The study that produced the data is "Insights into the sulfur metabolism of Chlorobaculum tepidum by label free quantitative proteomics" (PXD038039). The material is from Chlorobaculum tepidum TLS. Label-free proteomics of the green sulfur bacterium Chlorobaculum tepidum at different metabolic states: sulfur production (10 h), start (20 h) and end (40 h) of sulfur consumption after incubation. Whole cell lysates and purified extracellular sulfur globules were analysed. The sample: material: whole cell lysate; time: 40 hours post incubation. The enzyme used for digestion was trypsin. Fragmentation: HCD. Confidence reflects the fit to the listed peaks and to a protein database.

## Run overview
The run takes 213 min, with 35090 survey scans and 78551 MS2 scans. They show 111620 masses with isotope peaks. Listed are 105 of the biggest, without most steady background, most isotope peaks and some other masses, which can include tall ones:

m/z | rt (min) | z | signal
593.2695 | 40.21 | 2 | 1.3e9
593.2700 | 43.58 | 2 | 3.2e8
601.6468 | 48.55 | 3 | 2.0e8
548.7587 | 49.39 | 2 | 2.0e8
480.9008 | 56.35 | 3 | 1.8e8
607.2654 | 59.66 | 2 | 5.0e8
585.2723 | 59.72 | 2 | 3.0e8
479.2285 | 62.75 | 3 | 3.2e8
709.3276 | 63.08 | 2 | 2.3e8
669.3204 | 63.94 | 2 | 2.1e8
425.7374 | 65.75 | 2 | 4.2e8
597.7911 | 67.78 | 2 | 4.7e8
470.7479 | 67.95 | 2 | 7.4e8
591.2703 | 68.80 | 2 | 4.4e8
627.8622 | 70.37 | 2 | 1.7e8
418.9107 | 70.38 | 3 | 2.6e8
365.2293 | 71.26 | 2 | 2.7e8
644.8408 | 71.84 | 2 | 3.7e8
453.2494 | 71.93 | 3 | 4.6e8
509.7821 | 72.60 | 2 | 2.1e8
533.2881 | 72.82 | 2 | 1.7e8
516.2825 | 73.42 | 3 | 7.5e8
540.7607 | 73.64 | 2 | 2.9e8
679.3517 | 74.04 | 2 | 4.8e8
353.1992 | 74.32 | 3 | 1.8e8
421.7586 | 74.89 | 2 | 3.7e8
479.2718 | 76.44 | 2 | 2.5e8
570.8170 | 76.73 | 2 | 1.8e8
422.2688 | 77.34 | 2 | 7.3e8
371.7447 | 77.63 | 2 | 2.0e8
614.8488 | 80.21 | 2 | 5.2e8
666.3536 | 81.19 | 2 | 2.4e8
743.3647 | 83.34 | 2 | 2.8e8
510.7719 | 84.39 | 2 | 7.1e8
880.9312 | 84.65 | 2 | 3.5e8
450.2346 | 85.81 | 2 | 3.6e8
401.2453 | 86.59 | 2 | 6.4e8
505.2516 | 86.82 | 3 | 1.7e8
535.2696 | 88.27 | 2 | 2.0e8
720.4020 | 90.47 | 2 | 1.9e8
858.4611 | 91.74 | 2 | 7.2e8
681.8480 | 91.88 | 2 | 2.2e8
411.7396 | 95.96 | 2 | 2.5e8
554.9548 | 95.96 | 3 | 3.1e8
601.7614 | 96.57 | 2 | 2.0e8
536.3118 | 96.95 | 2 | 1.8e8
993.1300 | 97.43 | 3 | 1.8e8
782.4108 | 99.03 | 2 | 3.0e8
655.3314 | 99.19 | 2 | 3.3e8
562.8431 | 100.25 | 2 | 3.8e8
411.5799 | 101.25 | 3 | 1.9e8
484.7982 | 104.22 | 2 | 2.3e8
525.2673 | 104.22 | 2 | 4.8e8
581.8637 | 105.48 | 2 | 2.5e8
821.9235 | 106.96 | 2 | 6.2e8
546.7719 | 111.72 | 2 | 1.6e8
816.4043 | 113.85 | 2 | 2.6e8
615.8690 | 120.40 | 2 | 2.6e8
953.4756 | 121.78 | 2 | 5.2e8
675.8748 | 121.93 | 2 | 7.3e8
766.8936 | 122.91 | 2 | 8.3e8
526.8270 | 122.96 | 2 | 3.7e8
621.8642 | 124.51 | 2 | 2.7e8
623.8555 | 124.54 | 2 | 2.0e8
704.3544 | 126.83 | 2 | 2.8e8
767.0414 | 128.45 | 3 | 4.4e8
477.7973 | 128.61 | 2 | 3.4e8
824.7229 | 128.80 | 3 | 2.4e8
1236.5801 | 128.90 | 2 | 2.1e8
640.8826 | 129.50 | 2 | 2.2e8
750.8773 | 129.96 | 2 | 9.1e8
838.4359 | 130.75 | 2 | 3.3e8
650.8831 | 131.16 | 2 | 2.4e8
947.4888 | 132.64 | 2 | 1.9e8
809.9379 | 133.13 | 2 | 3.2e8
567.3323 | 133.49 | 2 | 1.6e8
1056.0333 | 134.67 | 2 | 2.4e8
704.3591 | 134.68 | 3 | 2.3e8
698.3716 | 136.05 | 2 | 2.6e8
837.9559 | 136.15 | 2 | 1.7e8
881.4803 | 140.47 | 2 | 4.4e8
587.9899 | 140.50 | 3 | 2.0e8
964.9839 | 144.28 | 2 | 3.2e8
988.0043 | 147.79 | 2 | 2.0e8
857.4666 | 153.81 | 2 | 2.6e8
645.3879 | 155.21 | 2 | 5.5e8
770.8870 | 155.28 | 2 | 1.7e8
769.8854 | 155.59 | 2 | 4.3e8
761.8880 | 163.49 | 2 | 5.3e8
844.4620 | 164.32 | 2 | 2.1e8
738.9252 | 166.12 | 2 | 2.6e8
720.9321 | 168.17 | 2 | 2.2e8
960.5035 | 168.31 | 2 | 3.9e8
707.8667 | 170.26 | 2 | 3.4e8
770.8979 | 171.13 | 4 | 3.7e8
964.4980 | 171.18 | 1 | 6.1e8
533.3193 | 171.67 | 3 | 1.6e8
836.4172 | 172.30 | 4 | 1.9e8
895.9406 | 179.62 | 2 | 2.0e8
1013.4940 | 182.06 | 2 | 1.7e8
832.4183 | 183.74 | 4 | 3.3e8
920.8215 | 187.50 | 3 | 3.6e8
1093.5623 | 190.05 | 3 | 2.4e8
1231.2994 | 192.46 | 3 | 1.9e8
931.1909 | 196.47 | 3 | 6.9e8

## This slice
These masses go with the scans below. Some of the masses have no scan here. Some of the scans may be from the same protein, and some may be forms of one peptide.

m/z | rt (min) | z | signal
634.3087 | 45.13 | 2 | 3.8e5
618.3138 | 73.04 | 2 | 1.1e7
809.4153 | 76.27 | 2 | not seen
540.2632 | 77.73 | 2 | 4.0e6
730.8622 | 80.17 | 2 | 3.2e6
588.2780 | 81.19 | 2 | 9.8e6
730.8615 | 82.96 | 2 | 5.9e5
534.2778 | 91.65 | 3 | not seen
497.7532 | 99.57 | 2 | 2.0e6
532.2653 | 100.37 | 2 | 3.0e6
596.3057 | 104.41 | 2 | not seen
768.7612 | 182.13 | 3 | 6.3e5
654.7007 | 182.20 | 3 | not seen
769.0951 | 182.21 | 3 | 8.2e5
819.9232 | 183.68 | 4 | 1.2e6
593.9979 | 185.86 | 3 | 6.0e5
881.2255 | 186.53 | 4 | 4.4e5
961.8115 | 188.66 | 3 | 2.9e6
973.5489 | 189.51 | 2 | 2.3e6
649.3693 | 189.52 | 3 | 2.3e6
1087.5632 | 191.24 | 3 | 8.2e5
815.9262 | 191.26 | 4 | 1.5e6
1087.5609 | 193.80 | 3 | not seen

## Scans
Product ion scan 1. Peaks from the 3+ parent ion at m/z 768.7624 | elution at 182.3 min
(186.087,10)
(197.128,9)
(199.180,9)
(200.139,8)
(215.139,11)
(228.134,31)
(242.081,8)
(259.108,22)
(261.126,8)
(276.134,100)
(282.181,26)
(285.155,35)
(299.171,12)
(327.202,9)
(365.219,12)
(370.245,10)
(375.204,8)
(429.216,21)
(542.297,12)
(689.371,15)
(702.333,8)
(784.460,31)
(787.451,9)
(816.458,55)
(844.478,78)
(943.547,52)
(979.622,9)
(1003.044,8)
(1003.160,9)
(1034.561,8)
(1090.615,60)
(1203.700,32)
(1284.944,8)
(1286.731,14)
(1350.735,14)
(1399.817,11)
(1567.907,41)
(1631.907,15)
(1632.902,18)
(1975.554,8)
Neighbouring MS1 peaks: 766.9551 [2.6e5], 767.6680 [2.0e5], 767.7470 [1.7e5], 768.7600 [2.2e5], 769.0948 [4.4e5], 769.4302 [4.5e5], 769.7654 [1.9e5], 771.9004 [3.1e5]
Ions assigned: 787.451 y6 | 844.478 y7 +G | 943.547 y8 +V | 1090.615 y9 +F | 1203.700 y10 +L | 1350.735 y11 +M(ox) | 1631.907 y14 +PAL | 816.458 y14^2 | 276.134 b2 +FQ | 375.204 b3 +V | 1286.731 y11-CH4SO | 1399.817 y12-CH4SO | 1567.907 y14-CH4SO | 784.460 y14-CH4SO^2 | 259.108 b2-NH3 | 186.087 internal-QG | 200.139 internal-QV-CO | 228.134 internal-QV | 261.126 internal-LM(ox) | 282.181 internal-IPA | 285.155 internal-VQG | 299.171 internal-QGI | 370.245 internal-QLK | 429.216 internal-PALM(ox) | 542.297 internal-PALM(ox)L | 689.371 internal-PALM(ox)LF | 1632.902 y14+i
Best hit: FQVQGIPALM(ox)LFVGGQLKWR
Posterior probability: 0.90
Next best: none
From: Thioredoxin 1 (trx1, Q8KEA4)

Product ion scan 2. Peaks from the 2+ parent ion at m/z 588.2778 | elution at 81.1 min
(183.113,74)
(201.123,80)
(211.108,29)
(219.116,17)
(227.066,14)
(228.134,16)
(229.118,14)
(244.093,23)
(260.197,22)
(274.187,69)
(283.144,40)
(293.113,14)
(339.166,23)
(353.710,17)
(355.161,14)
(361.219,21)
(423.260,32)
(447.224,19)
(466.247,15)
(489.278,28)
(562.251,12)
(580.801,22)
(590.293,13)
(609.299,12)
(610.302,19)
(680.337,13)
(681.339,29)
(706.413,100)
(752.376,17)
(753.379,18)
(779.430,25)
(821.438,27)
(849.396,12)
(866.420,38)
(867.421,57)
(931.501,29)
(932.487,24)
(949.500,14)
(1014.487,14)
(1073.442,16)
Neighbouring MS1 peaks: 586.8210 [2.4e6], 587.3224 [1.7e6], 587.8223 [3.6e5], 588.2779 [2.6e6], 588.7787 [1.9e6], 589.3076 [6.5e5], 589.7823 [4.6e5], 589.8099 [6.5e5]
Ions assigned: 274.187 y2 +VR | 609.299 y5 +GYD | 680.337 y6 +A | 283.144 a2
Best hit: YFNAAGYDVR
Posterior probability: 0.90
Next best: none
From: UDP-glucose 4-epimerase (galE, Q8KGE4)

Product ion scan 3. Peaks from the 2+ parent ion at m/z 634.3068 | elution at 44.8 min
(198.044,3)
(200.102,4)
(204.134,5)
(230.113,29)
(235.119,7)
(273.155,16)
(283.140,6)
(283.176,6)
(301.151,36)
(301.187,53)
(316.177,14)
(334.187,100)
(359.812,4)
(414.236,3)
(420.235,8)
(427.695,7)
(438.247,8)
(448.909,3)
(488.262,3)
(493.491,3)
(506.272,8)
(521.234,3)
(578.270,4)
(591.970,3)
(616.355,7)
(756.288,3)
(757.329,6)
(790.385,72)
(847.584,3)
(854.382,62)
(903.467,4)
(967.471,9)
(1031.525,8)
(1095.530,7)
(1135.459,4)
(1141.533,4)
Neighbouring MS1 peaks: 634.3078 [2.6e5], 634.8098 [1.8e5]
Ions assigned: 757.329 y5 | 854.382 y6 +P | 427.695 y6^2 | 967.471 y7 +I | 1095.530 y9 +GA | 230.113 b3 +TAG | 301.151 b4 +A | 414.236 b5 +I | 283.140 b4-H2O | 273.155 a4 | 200.102 internal-AGA
Best hit: TAGAIPYQQM(diox)R
Posterior probability: 0.85
Next best: none
From: Thioredoxin 1 (trx1, Q8KEA4)

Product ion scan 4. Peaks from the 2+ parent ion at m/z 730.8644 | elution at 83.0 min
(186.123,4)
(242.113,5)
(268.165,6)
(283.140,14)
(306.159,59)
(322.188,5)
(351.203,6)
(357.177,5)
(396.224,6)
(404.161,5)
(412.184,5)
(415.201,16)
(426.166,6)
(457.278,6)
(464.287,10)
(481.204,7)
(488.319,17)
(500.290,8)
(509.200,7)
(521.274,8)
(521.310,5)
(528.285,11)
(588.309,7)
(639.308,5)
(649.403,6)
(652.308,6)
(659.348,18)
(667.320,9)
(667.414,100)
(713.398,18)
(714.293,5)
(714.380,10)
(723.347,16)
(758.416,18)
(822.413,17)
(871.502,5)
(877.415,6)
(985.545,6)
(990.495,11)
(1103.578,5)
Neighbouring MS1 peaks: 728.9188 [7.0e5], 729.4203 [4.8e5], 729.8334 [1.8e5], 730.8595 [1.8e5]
Ions assigned: 652.308 y6 | 723.347 y7 +A | 822.413 y8 +V | 412.184 b5 | 639.308 b7 +NL | 588.309 y6-CH4SO | 659.348 y7-CH4SO | 758.416 y8-CH4SO | 871.502 y9-CH4SO | 985.545 y10-CH4SO | 509.200 b6-NH3
Best hit: AGDPANLVATSAM(ox)AR
Posterior probability: 0.90
Next best: none
From: UDP-glucose 4-epimerase (galE, Q8KGE4)

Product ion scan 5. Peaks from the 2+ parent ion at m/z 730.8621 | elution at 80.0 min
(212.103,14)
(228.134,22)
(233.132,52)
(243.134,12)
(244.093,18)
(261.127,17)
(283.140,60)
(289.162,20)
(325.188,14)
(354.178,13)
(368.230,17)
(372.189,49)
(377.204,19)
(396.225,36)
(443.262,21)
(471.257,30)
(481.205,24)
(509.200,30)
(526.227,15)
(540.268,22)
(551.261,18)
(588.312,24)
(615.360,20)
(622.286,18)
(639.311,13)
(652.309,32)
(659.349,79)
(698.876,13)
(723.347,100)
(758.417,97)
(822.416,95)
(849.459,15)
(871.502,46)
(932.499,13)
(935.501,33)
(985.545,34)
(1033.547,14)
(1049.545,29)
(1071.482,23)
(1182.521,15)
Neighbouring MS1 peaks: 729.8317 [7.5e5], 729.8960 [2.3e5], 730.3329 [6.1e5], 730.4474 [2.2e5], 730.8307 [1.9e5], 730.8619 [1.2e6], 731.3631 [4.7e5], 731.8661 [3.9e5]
Same precursor as scan 4, but 3 min earlier. Recurring here: scan 4's b7, y6, y7 and y8.
Ions assigned: 551.261 y5 | 652.309 y6 +T | 723.347 y7 +A | 822.416 y8 +V | 935.501 y9 +L | 1049.545 y10 +N | 244.093 b3 +AGD | 526.227 b6 +PAN | 639.311 b7 +L | 588.312 y6-CH4SO | 659.349 y7-CH4SO | 758.417 y8-CH4SO | 871.502 y9-CH4SO | 985.545 y10-CH4SO | 509.200 b6-NH3 | 622.286 b7-NH3 | 283.140 internal-PAN | 396.225 internal-PANL
Best hit: AGDPANLVATSAM(ox)AR
Posterior probability: 0.99
Next best: none
From: UDP-glucose 4-epimerase (galE, Q8KGE4)

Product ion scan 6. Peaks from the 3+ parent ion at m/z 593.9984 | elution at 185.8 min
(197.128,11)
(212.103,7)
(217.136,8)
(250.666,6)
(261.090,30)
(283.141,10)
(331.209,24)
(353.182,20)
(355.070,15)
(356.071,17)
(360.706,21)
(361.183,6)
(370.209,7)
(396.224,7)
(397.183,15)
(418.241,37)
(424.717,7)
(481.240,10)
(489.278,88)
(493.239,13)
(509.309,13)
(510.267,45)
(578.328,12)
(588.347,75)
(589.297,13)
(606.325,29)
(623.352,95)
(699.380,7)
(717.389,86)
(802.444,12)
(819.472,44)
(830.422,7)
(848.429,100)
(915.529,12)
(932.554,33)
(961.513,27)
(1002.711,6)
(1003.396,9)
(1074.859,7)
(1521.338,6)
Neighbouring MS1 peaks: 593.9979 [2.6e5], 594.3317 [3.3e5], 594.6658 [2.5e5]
Ions assigned: 331.209 y3 +GVR | 418.241 y4 +S | 489.278 y5 +A | 588.347 y6 +V | 717.389 y7 +E | 848.429 y8 +M | 424.717 y8^2 | 961.513 y9 +I | 212.103 b2 +NP | 283.141 b3 +A | 397.183 b4 +N | 510.267 b5 +L | 623.352 b6 +L | 819.472 b8 +PV | 932.554 b9 +I | 699.380 y7-H2O | 830.422 y8-H2O | 493.239 b5-NH3 | 606.325 b6-NH3 | 802.444 b8-NH3 | 915.529 b9-NH3 | 197.128 internal-PV | 261.090 internal-ME | 396.224 internal-PANL | 509.309 internal-PANLL
Best hit: NPANLLPVIMEVASGVR
Posterior probability: 0.99
Next best: none
From: UDP-glucose 4-epimerase (galE, Q8KGE4)

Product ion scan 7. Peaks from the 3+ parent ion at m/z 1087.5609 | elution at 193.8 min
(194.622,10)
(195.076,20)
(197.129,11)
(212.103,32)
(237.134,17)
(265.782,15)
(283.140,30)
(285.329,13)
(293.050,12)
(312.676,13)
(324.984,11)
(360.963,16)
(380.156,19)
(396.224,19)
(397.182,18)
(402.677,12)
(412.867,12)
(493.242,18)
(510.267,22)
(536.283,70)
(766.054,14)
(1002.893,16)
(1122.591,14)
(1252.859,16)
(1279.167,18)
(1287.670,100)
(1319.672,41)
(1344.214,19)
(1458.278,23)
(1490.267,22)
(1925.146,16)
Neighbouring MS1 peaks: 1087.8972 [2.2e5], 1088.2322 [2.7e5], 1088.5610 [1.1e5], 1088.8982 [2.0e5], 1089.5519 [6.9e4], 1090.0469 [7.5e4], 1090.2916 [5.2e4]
Ions assigned: 536.283 y4 | 1319.672 y24^2 | 212.103 b2 +NP | 283.140 b3 +A | 397.182 b4 +N | 510.267 b5 +L | 1287.670 y24-CH4SO^2 | 195.076 b2-NH3 | 380.156 b4-NH3 | 493.242 b5-NH3 | 396.224 internal-PANL
Best hit: NPANLLPVIMEVASGVRPM(ox)LSVFGTDYPTR
Posterior probability: 0.35
Next best: NPANLLPVIM(ox)EVASGVRPMLSVFGTDYPTR (0.25)
From: UDP-glucose 4-epimerase (galE, Q8KGE4), if the peptide is right

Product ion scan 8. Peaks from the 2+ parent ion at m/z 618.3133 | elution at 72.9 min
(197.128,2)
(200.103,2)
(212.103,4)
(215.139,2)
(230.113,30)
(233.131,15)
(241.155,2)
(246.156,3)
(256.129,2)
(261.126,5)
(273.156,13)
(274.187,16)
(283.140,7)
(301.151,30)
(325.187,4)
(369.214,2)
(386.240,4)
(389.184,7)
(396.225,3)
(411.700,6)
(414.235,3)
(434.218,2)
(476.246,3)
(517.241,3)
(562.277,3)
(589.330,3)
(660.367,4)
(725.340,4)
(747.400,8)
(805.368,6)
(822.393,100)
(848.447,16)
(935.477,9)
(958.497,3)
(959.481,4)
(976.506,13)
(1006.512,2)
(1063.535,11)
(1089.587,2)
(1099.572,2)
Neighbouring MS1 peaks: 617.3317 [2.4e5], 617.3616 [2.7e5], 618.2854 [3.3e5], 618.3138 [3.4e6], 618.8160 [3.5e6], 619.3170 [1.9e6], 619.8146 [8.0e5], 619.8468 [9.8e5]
Compared with scan 3, the neutral mass is about 31.99 Da lighter. Recurring here: that scan's b3, b4 and b5. Shifted by that mass, divided by the ion's charge: scan 3's y5 to 725.340, y6 to 822.393, y6^2 to 411.700, y7 to 935.477, y9 to 1063.535.
Ions assigned: 434.218 y3 +QMR | 562.277 y4 +Q | 725.340 y5 +Y | 822.393 y6 +P | 411.700 y6^2 | 935.477 y7 +I | 1006.512 y8 +A | 1063.535 y9 +G | 230.113 b3 +TAG | 301.151 b4 +A | 414.235 b5 +I | 805.368 y6-NH3 | 212.103 b3-H2O | 283.140 b4-H2O | 396.225 b5-H2O | 273.156 a4 | 386.240 a5 | 200.103 internal-AGA | 517.241 internal-PYQQ
Best hit: TAGAIPYQQMR
Posterior probability: 0.99
Next best: none
From: Thioredoxin 1 (trx1, Q8KEA4)
Looks chimeric with: M(ox)LQTSAISDVR, 2+, precursor 618.82. Ions: 261.126 b2 | 274.187 y2 | 389.184 b3 | 476.246 y4 | 589.330 y5 | 660.367 y6 | 747.400 y7 | 848.447 y8 | 976.506 y9 | 1089.587 y10

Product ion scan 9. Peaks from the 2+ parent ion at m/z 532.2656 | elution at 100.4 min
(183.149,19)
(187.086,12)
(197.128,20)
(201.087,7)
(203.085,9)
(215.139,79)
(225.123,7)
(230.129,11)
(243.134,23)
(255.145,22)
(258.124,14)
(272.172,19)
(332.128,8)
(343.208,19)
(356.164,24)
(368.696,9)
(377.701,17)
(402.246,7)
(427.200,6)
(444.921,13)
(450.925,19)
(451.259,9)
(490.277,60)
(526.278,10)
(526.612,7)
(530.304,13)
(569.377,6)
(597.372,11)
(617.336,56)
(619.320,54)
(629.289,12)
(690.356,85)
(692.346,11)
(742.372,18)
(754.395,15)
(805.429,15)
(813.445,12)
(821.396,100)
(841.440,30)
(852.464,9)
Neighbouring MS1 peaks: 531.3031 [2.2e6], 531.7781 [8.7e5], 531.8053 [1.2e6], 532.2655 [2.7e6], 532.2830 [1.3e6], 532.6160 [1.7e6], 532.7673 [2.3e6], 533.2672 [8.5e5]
Ions assigned: 272.172 y2 +PR | 343.208 y3 +A | 490.277 y4 +F | 619.320 y5 +E | 690.356 y6 +A | 821.396 y7 +M | 243.134 b2 +EI | 255.145 y2-NH3 | 225.123 b2-H2O | 356.164 b3-H2O | 427.200 b4-H2O | 215.139 a2 | 201.087 internal-AE | 203.085 internal-MA | 332.128 internal-MAE
Best hit: EIMAEFAPR
Posterior probability: 0.99
Next best: none
From: UDP-glucose 4-epimerase (galE, Q8KGE4)
Looks chimeric with: EDLRDLVHSQVQR, 3+, precursor 532.28. Ions: 402.246 y3 | 530.304 y4 | 617.336 y5 | 629.289 b5 | 742.372 b6 | 754.395 y6 | 841.440 b7

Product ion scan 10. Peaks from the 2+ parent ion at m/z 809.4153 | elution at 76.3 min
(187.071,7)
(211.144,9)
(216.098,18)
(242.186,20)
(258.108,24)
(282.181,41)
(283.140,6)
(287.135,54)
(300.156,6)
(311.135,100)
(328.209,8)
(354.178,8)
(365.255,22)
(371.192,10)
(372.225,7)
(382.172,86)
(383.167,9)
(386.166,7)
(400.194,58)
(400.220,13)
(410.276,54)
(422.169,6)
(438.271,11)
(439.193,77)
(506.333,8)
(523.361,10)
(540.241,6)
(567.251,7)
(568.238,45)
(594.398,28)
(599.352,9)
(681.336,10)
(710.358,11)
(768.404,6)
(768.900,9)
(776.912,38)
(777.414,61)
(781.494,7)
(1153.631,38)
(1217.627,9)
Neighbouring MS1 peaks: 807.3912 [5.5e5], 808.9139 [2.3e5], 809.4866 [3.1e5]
Ions assigned: 1217.627 y12 | 400.194 b4 | 1153.631 y12-CH4SO | 383.167 b4-NH3 | 777.414 b8-H2O | 776.912 precursor-CH4SO^2
Best hit: RAGDPANLVATSAM(ox)AR with an M+1 precursor
Posterior probability: 0.50
Next best: none
From: UDP-glucose 4-epimerase (galE, Q8KGE4), if the peptide is right

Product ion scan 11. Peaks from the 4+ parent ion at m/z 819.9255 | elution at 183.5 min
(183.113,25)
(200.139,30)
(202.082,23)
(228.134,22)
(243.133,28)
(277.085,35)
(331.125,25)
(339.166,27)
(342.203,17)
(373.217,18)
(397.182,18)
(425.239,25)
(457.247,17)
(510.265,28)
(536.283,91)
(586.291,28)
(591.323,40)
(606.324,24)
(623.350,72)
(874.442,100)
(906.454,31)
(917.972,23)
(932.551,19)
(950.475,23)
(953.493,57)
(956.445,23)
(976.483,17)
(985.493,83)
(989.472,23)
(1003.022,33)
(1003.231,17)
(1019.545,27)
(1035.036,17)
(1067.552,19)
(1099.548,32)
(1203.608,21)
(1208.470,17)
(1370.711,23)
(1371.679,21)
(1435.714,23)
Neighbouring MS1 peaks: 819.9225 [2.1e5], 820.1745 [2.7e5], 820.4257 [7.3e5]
Relative to scan 6, the neutral mass is about 1496.70 Da heavier. Shared peaks include scan 6's b4, b5, b6 and b9.
Ions assigned: 373.217 y3 +PTR | 536.283 y4 +Y | 956.445 y8 | 906.454 y16^2 | 985.493 y18^2 +AS | 1035.036 y19^2 +V | 1099.548 y20^2 +E | 397.182 b4 | 510.265 b5 +L | 623.350 b6 +L | 932.551 b9 +PVI | 1435.714 y13-CH4SO | 953.493 y18-CH4SO^2 | 976.483 y18-H2O^2 | 1067.552 y20-CH4SO^2 | 606.324 b6-NH3 | 1003.022 b19-NH3^2 | 200.139 internal-NL-CO | 228.134 internal-NL | 277.085 internal-M(ox)E | 457.247 internal-PVIM(ox) | 586.291 internal-PVIM(ox)E
Best hit: NPANLLPVIM(ox)EVASGVRPM(ox)LSVFGTDYPTR
Posterior probability: 0.90
Next best: none
From: UDP-glucose 4-epimerase (galE, Q8KGE4)

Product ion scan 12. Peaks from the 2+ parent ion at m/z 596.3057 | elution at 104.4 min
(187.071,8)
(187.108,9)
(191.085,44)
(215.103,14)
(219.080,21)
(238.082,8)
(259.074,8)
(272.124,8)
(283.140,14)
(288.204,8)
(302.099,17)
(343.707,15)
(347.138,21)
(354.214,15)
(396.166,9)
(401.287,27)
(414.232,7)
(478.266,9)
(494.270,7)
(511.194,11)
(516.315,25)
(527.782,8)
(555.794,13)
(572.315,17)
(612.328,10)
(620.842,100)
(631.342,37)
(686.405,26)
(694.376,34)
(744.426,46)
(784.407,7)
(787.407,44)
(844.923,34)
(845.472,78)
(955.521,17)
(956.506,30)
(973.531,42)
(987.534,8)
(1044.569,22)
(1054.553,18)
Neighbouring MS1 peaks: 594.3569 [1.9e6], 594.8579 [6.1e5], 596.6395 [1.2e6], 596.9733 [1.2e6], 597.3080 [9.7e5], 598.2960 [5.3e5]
Ions assigned: 288.204 y2 +IR | 401.287 y3 +L | 516.315 y4 +D | 631.342 y5 +D | 744.426 y6 +L | 845.472 y7 +T | 973.531 y8 +Q | 1044.569 y9 +A | 219.080 b2 +M(ox)A | 347.138 b3 +Q | 414.232 y7-H2O^2 | 955.521 y8-H2O | 956.506 y8-NH3 | 478.266 y8-H2O^2 | 283.140 b3-CH4SO | 191.085 a2
Best hit: M(ox)AQTLDDLIR
Posterior probability: 0.99
Next best: none
From: Thioredoxin 1 (trx1, Q8KEA4)

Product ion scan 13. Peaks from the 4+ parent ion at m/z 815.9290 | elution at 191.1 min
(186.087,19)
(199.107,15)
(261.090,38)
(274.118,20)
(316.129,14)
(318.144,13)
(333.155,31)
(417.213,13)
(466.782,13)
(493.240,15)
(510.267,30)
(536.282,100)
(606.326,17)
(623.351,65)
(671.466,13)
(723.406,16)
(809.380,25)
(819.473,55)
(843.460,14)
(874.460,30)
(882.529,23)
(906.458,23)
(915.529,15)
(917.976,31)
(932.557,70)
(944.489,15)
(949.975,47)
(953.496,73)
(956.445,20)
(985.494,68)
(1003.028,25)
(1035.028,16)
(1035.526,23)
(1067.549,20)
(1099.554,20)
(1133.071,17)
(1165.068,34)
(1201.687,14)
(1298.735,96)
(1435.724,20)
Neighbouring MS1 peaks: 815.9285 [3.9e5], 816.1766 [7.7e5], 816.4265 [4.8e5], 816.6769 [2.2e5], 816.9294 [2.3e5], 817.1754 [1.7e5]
Against scan 11, this peptide measures about 15.99 Da lighter. The peaks in common include scan 11's b6, b9, y4, y8, y16^2, y18^2, y19^2 and y20^2.
Ions assigned: 536.282 y4 | 809.380 y7 +GTD | 956.445 y8 +F | 906.458 y16^2 | 949.975 y17^2 +S | 985.494 y18^2 +A | 1035.028 y19^2 +V | 1099.554 y20^2 +E | 1165.068 y21^2 +M | 510.267 b5 | 623.351 b6 +L | 819.473 b8 +PV | 932.557 b9 +I | 874.460 y16-CH4SO^2 | 917.976 y17-CH4SO^2 | 953.496 y18-CH4SO^2 | 1003.028 y19-CH4SO^2 | 1067.549 y20-CH4SO^2 | 1133.071 y21-CH4SO^2 | 493.240 b5-NH3 | 606.326 b6-NH3 | 915.529 b9-NH3 | 1435.724 b27-H2O^2 | 186.087 internal-AN | 199.107 internal-PT | 261.090 internal-ME | 1035.526 y19^2+i
Best hit: NPANLLPVIMEVASGVRPM(ox)LSVFGTDYPTR
Posterior probability: 0.90
Next best: none
From: UDP-glucose 4-epimerase (galE, Q8KGE4)

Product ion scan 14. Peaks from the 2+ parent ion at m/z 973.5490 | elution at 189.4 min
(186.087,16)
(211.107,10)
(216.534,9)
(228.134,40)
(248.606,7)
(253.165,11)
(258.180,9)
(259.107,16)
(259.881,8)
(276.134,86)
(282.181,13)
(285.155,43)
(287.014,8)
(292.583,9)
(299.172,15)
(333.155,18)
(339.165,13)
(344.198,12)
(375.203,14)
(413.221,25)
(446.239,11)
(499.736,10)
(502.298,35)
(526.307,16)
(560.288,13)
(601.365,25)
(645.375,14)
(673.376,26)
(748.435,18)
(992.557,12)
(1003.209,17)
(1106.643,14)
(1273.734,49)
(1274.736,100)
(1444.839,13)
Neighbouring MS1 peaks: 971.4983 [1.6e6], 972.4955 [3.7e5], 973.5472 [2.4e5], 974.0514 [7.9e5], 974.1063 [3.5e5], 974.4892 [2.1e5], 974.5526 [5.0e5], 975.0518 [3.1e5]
Compared with scan 1, this peptide measures about 358.18 Da lighter. The peaks in common include scan 1's b2 and b3. Shifted by that mass: that scan's y11 to 992.557 (y9 here), y14 to 1273.734 (y12 here).
Ions assigned: 502.298 y5 | 601.365 y6 +V | 748.435 y7 +F | 992.557 y9 +ML | 1273.734 y12 +PAL | 276.134 b2 +FQ | 375.203 b3 +V | 560.288 b5 +QG | 259.107 b2-NH3 | 282.181 internal-IPA | 285.155 internal-VQG | 299.172 internal-QGI | 413.221 internal-PALM | 526.307 internal-PALML | 673.376 internal-PALMLF
Best hit: FQVQGIPALMLFVGGQLK
Posterior probability: 0.90
Next best: none
From: Thioredoxin 1 (trx1, Q8KEA4)

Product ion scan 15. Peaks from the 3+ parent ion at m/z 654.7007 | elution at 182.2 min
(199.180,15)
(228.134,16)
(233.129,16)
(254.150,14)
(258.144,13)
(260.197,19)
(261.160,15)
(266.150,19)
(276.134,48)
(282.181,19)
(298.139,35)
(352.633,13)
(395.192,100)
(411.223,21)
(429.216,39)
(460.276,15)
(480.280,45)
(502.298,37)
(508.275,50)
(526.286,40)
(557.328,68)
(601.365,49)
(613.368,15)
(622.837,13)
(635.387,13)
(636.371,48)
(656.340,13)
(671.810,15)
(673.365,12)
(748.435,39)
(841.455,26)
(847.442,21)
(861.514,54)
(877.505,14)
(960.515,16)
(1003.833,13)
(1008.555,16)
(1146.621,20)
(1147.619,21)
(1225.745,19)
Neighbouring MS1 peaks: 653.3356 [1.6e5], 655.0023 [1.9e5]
Against scan 14, this peptide measures about 16.00 Da heavier. Shared peaks include that scan's b2, y5, y6 and y7. Moved by the same mass: scan 14's y9 to 1008.555.
Ions assigned: 260.197 y2 +LK | 502.298 y5 +GGQ | 601.365 y6 +V | 748.435 y7 +F | 861.514 y8 +L | 1008.555 y9 +M(ox) | 276.134 b2 +FQ | 673.365 b6 | 841.455 b8 +PA | 656.340 b6-NH3 | 282.181 internal-IPA | 429.216 internal-PALM(ox)
Best hit: FQVQGIPALM(ox)LFVGGQLK
Posterior probability: 0.99
Next best: none
From: Thioredoxin 1 (trx1, Q8KEA4)

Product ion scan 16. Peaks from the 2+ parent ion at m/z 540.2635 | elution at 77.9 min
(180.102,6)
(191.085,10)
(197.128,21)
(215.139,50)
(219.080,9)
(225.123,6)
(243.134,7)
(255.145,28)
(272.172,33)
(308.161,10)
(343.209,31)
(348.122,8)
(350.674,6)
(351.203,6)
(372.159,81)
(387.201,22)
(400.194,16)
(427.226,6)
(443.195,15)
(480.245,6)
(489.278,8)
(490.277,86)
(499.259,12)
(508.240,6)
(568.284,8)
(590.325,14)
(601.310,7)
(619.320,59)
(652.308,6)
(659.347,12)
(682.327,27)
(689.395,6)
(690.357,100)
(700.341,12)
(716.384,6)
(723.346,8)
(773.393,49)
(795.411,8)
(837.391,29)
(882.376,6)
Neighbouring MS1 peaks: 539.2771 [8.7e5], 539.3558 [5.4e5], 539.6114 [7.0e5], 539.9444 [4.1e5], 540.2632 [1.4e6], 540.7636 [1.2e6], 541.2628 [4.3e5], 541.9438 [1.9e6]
Relative to scan 9, the neutral mass is about 16.00 Da heavier. Recurring here: that scan's b2, y2, y3, y4, y5 and y6. Shifted by that mass: scan 9's y7 to 837.391.
Ions assigned: 272.172 y2 +PR | 343.209 y3 +A | 490.277 y4 +F | 619.320 y5 +E | 690.357 y6 +A | 837.391 y7 +M(ox) | 243.134 b2 +EI | 255.145 y2-NH3 | 601.310 y5-H2O | 773.393 y7-CH4SO | 225.123 b2-H2O | 372.159 b3-H2O | 443.195 b4-H2O | 215.139 a2 | 191.085 internal-M(ox)A-CO | 219.080 internal-M(ox)A | 348.122 internal-M(ox)AE
Best hit: EIM(ox)AEFAPR
Posterior probability: 0.99
Next best: none
From: UDP-glucose 4-epimerase (galE, Q8KGE4)

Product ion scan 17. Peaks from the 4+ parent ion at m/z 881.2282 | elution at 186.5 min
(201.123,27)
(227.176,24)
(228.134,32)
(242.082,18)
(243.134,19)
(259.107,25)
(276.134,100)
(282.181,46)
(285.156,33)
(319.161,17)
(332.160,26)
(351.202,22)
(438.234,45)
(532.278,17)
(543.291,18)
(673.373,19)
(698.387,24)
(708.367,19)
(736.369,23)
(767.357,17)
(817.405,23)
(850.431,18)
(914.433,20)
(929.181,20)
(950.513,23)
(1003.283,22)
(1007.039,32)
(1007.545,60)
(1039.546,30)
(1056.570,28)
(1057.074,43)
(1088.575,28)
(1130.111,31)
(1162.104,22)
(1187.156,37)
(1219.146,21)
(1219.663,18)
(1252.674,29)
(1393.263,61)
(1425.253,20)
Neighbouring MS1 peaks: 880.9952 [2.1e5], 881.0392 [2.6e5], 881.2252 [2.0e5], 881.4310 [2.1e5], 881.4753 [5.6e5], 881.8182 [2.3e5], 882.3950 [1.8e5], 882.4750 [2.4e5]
Ions assigned: 1088.575 y19^2 | 1162.104 y20^2 +F | 276.134 b2 +FQ | 673.373 b6 | 1056.570 y19-CH4SO^2 | 1130.111 y20-CH4SO^2 | 259.107 b2-NH3 | 1057.074 y19-CH4SO^2+i
Best hit: FQVQGIPALMLFVGGQLKWRTAGAIPYQQM(ox)R with an M+1 precursor
Posterior probability: 0.45
Next best: FQVQGIPALMLFVGGQLKW(ox)RTAGAIPYQQMR with an M+1 precursor (0.10)
From: Thioredoxin 1 (trx1, Q8KEA4), if the peptide is right

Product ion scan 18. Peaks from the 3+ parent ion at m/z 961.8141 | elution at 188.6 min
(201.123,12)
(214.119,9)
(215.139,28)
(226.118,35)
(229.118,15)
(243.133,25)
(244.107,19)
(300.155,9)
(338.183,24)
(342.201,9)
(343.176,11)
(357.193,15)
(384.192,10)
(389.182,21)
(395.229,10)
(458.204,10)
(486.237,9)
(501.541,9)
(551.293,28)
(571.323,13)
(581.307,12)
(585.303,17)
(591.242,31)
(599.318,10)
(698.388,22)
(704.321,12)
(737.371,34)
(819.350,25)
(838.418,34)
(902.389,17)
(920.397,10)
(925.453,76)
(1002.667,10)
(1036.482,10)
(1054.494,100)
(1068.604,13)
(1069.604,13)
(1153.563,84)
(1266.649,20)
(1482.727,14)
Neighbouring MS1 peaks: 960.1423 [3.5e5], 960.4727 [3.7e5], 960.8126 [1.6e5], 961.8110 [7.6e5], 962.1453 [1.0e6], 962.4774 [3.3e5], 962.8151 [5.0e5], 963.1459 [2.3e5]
Ions assigned: 338.183 y2 +YR | 551.293 y4 +NV | 737.371 y5 +W | 838.418 y6 +T | 925.453 y7 +S | 1054.494 y8 +E | 1153.563 y9 +V | 1266.649 y10 +L | 1482.727 y12 +DT | 243.133 b2 +EL | 599.318 b5 +LGW | 698.388 b6 +V | 1036.482 y8-H2O | 395.229 b4-H2O | 581.307 b5-H2O | 215.139 a2 | 571.323 a5 | 201.123 internal-DL-CO | 214.119 internal-NV | 226.118 internal-PQ | 229.118 internal-DL | 244.107 internal-GW | 342.201 internal-LVE | 343.176 internal-GWV | 357.193 internal-LGW | 389.182 internal-PQY | 591.242 internal-PQYSD | 704.321 internal-PQYSDL
Best hit: ELLGWVPQYSDLDTLVESTWNVYR
Posterior probability: 0.99
Next best: none
From: UDP-glucose 4-epimerase (galE, Q8KGE4)

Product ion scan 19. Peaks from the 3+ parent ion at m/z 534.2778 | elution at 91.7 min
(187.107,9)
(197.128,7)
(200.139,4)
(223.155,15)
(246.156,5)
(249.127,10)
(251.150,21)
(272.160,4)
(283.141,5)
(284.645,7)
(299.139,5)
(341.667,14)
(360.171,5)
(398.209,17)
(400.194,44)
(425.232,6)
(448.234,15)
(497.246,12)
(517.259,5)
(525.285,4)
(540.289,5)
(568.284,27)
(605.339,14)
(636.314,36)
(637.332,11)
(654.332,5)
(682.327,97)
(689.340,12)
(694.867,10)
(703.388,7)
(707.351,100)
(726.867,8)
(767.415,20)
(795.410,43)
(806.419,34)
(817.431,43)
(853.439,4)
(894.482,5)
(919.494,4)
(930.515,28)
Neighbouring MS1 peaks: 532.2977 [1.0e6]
Ions assigned: 246.156 y2 +AR | 448.234 y4 +AM | 636.314 y6 +TS | 707.351 y7 +A | 806.419 y8 +V | 400.194 b4 | 497.246 b5 +P | 249.127 b5^2 | 568.284 b6 +A | 284.645 b6^2 | 682.327 b7 +N | 341.667 b7^2 | 795.410 b8 +L | 398.209 b8^2 | 894.482 b9 +V | 360.171 y3-NH3 | 517.259 y5-H2O | 689.340 y7-H2O | 540.289 a6 | 654.332 a7 | 767.415 a8 | 272.160 internal-VAT | 283.141 internal-PAN
Best hit: RAGDPANLVATSAMAR
Posterior probability: 0.99
Next best: none
From: UDP-glucose 4-epimerase (galE, Q8KGE4)

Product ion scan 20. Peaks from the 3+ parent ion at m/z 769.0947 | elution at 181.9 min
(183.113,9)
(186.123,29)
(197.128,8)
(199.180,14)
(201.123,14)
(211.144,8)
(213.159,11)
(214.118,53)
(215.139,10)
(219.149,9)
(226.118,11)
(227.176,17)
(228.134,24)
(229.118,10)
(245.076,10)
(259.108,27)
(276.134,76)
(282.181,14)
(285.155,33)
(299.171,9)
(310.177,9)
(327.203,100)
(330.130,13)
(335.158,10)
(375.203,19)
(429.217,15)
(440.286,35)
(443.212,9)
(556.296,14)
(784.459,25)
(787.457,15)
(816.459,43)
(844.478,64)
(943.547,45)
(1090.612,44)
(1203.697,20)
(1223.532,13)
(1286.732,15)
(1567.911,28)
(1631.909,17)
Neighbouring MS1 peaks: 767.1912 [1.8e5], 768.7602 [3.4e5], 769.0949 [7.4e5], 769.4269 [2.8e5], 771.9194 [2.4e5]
Ions assigned: 787.457 y6 | 844.478 y7 +G | 943.547 y8 +V | 1090.612 y9 +F | 1203.697 y10 +L | 1631.909 y14 | 816.459 y14^2 | 276.134 b2 +FQ | 375.203 b3 +V | 1286.732 y11-CH4SO | 1567.911 y14-CH4SO | 784.459 y14-CH4SO^2 | 259.108 b2-NH3 | 214.118 internal-VGG | 282.181 internal-IPA | 285.155 internal-VQG | 299.171 internal-QGI | 429.217 internal-PALM(ox)
Best hit: FQVQGIPALM(ox)LFVGGQLKWR with an M+1 precursor
Posterior probability: 0.90
Next best: none
From: Thioredoxin 1 (trx1, Q8KEA4)

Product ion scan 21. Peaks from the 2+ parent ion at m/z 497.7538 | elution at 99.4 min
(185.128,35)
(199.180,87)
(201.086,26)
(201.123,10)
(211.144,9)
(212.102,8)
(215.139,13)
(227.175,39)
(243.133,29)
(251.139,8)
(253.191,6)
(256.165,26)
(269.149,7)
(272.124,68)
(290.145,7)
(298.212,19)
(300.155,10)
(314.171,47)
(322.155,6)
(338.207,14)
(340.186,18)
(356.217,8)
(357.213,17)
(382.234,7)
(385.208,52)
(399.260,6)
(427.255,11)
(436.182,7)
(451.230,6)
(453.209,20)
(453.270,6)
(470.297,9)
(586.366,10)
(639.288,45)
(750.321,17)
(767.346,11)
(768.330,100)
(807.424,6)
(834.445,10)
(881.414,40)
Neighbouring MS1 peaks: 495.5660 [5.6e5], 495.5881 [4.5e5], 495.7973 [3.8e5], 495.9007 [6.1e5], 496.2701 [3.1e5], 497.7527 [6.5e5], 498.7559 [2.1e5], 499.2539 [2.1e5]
Ions assigned: 290.145 y2 +DR | 453.209 y3 +Y | 639.288 y4 +W | 768.330 y5 +E | 881.414 y6 +L | 227.175 b2 +IL | 356.217 b3 +E | 436.182 y3-NH3 | 750.321 y5-H2O | 338.207 b3-H2O | 199.180 a2 | 215.139 internal-LE-CO | 243.133 internal-LE
Best hit: ILEWYDR
Posterior probability: 0.99
Next best: none
From: UDP-glucose 4-epimerase (galE, Q8KGE4)

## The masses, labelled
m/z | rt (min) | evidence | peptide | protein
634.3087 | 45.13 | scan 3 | TAGAIPYQQM(diox)R | trx1
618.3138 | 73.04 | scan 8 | TAGAIPYQQMR | trx1
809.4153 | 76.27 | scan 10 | RAGDPANLVATSAM(ox)AR with an M+1 precursor (only a guess) | galE, if the peptide is right
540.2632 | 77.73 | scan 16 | EIM(ox)AEFAPR | galE
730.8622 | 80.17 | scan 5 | AGDPANLVATSAM(ox)AR | galE
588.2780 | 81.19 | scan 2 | YFNAAGYDVR | galE
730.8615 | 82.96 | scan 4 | AGDPANLVATSAM(ox)AR | galE
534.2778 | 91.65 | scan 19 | RAGDPANLVATSAMAR | galE
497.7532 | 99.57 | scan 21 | ILEWYDR | galE
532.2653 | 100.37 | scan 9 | EIMAEFAPR | galE
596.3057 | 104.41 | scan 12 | M(ox)AQTLDDLIR | trx1
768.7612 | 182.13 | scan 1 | FQVQGIPALM(ox)LFVGGQLKWR | trx1
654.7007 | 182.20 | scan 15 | FQVQGIPALM(ox)LFVGGQLK | trx1
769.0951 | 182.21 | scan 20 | FQVQGIPALM(ox)LFVGGQLKWR with an M+1 precursor | trx1
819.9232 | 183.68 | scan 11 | NPANLLPVIM(ox)EVASGVRPM(ox)LSVFGTDYPTR | galE
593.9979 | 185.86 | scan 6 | NPANLLPVIMEVASGVR | galE
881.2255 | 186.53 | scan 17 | FQVQGIPALMLFVGGQLKWRTAGAIPYQQM(ox)R with an M+1 precursor (only a guess) | trx1, if the peptide is right
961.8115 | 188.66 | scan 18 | ELLGWVPQYSDLDTLVESTWNVYR | galE
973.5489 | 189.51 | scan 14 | FQVQGIPALMLFVGGQLK | trx1
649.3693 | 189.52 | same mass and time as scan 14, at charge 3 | FQVQGIPALMLFVGGQLK | trx1
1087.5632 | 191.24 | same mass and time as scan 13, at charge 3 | NPANLLPVIMEVASGVRPM(ox)LSVFGTDYPTR | galE
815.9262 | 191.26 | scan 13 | NPANLLPVIMEVASGVRPM(ox)LSVFGTDYPTR | galE
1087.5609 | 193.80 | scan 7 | NPANLLPVIMEVASGVRPM(ox)LSVFGTDYPTR (only a guess) | galE, if the peptide is right

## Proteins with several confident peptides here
- Scans 1, 3, 8, 12, 14, 15 and 20: 4 peptides of Thioredoxin 1 (trx1, Q8KEA4). These scans cover residues 1-10 and 63-93 of its 101 residues. Scan 17 may belong here too.
- Scans 2, 4, 5, 6, 9, 11, 13, 16, 18, 19 and 21: 8 peptides of UDP-glucose 4-epimerase (galE, Q8KGE4). These scans cover residues 150-156, 167-176, 185-214 and 272-320 of its 329 residues. Scans 7 and 10 may belong here too.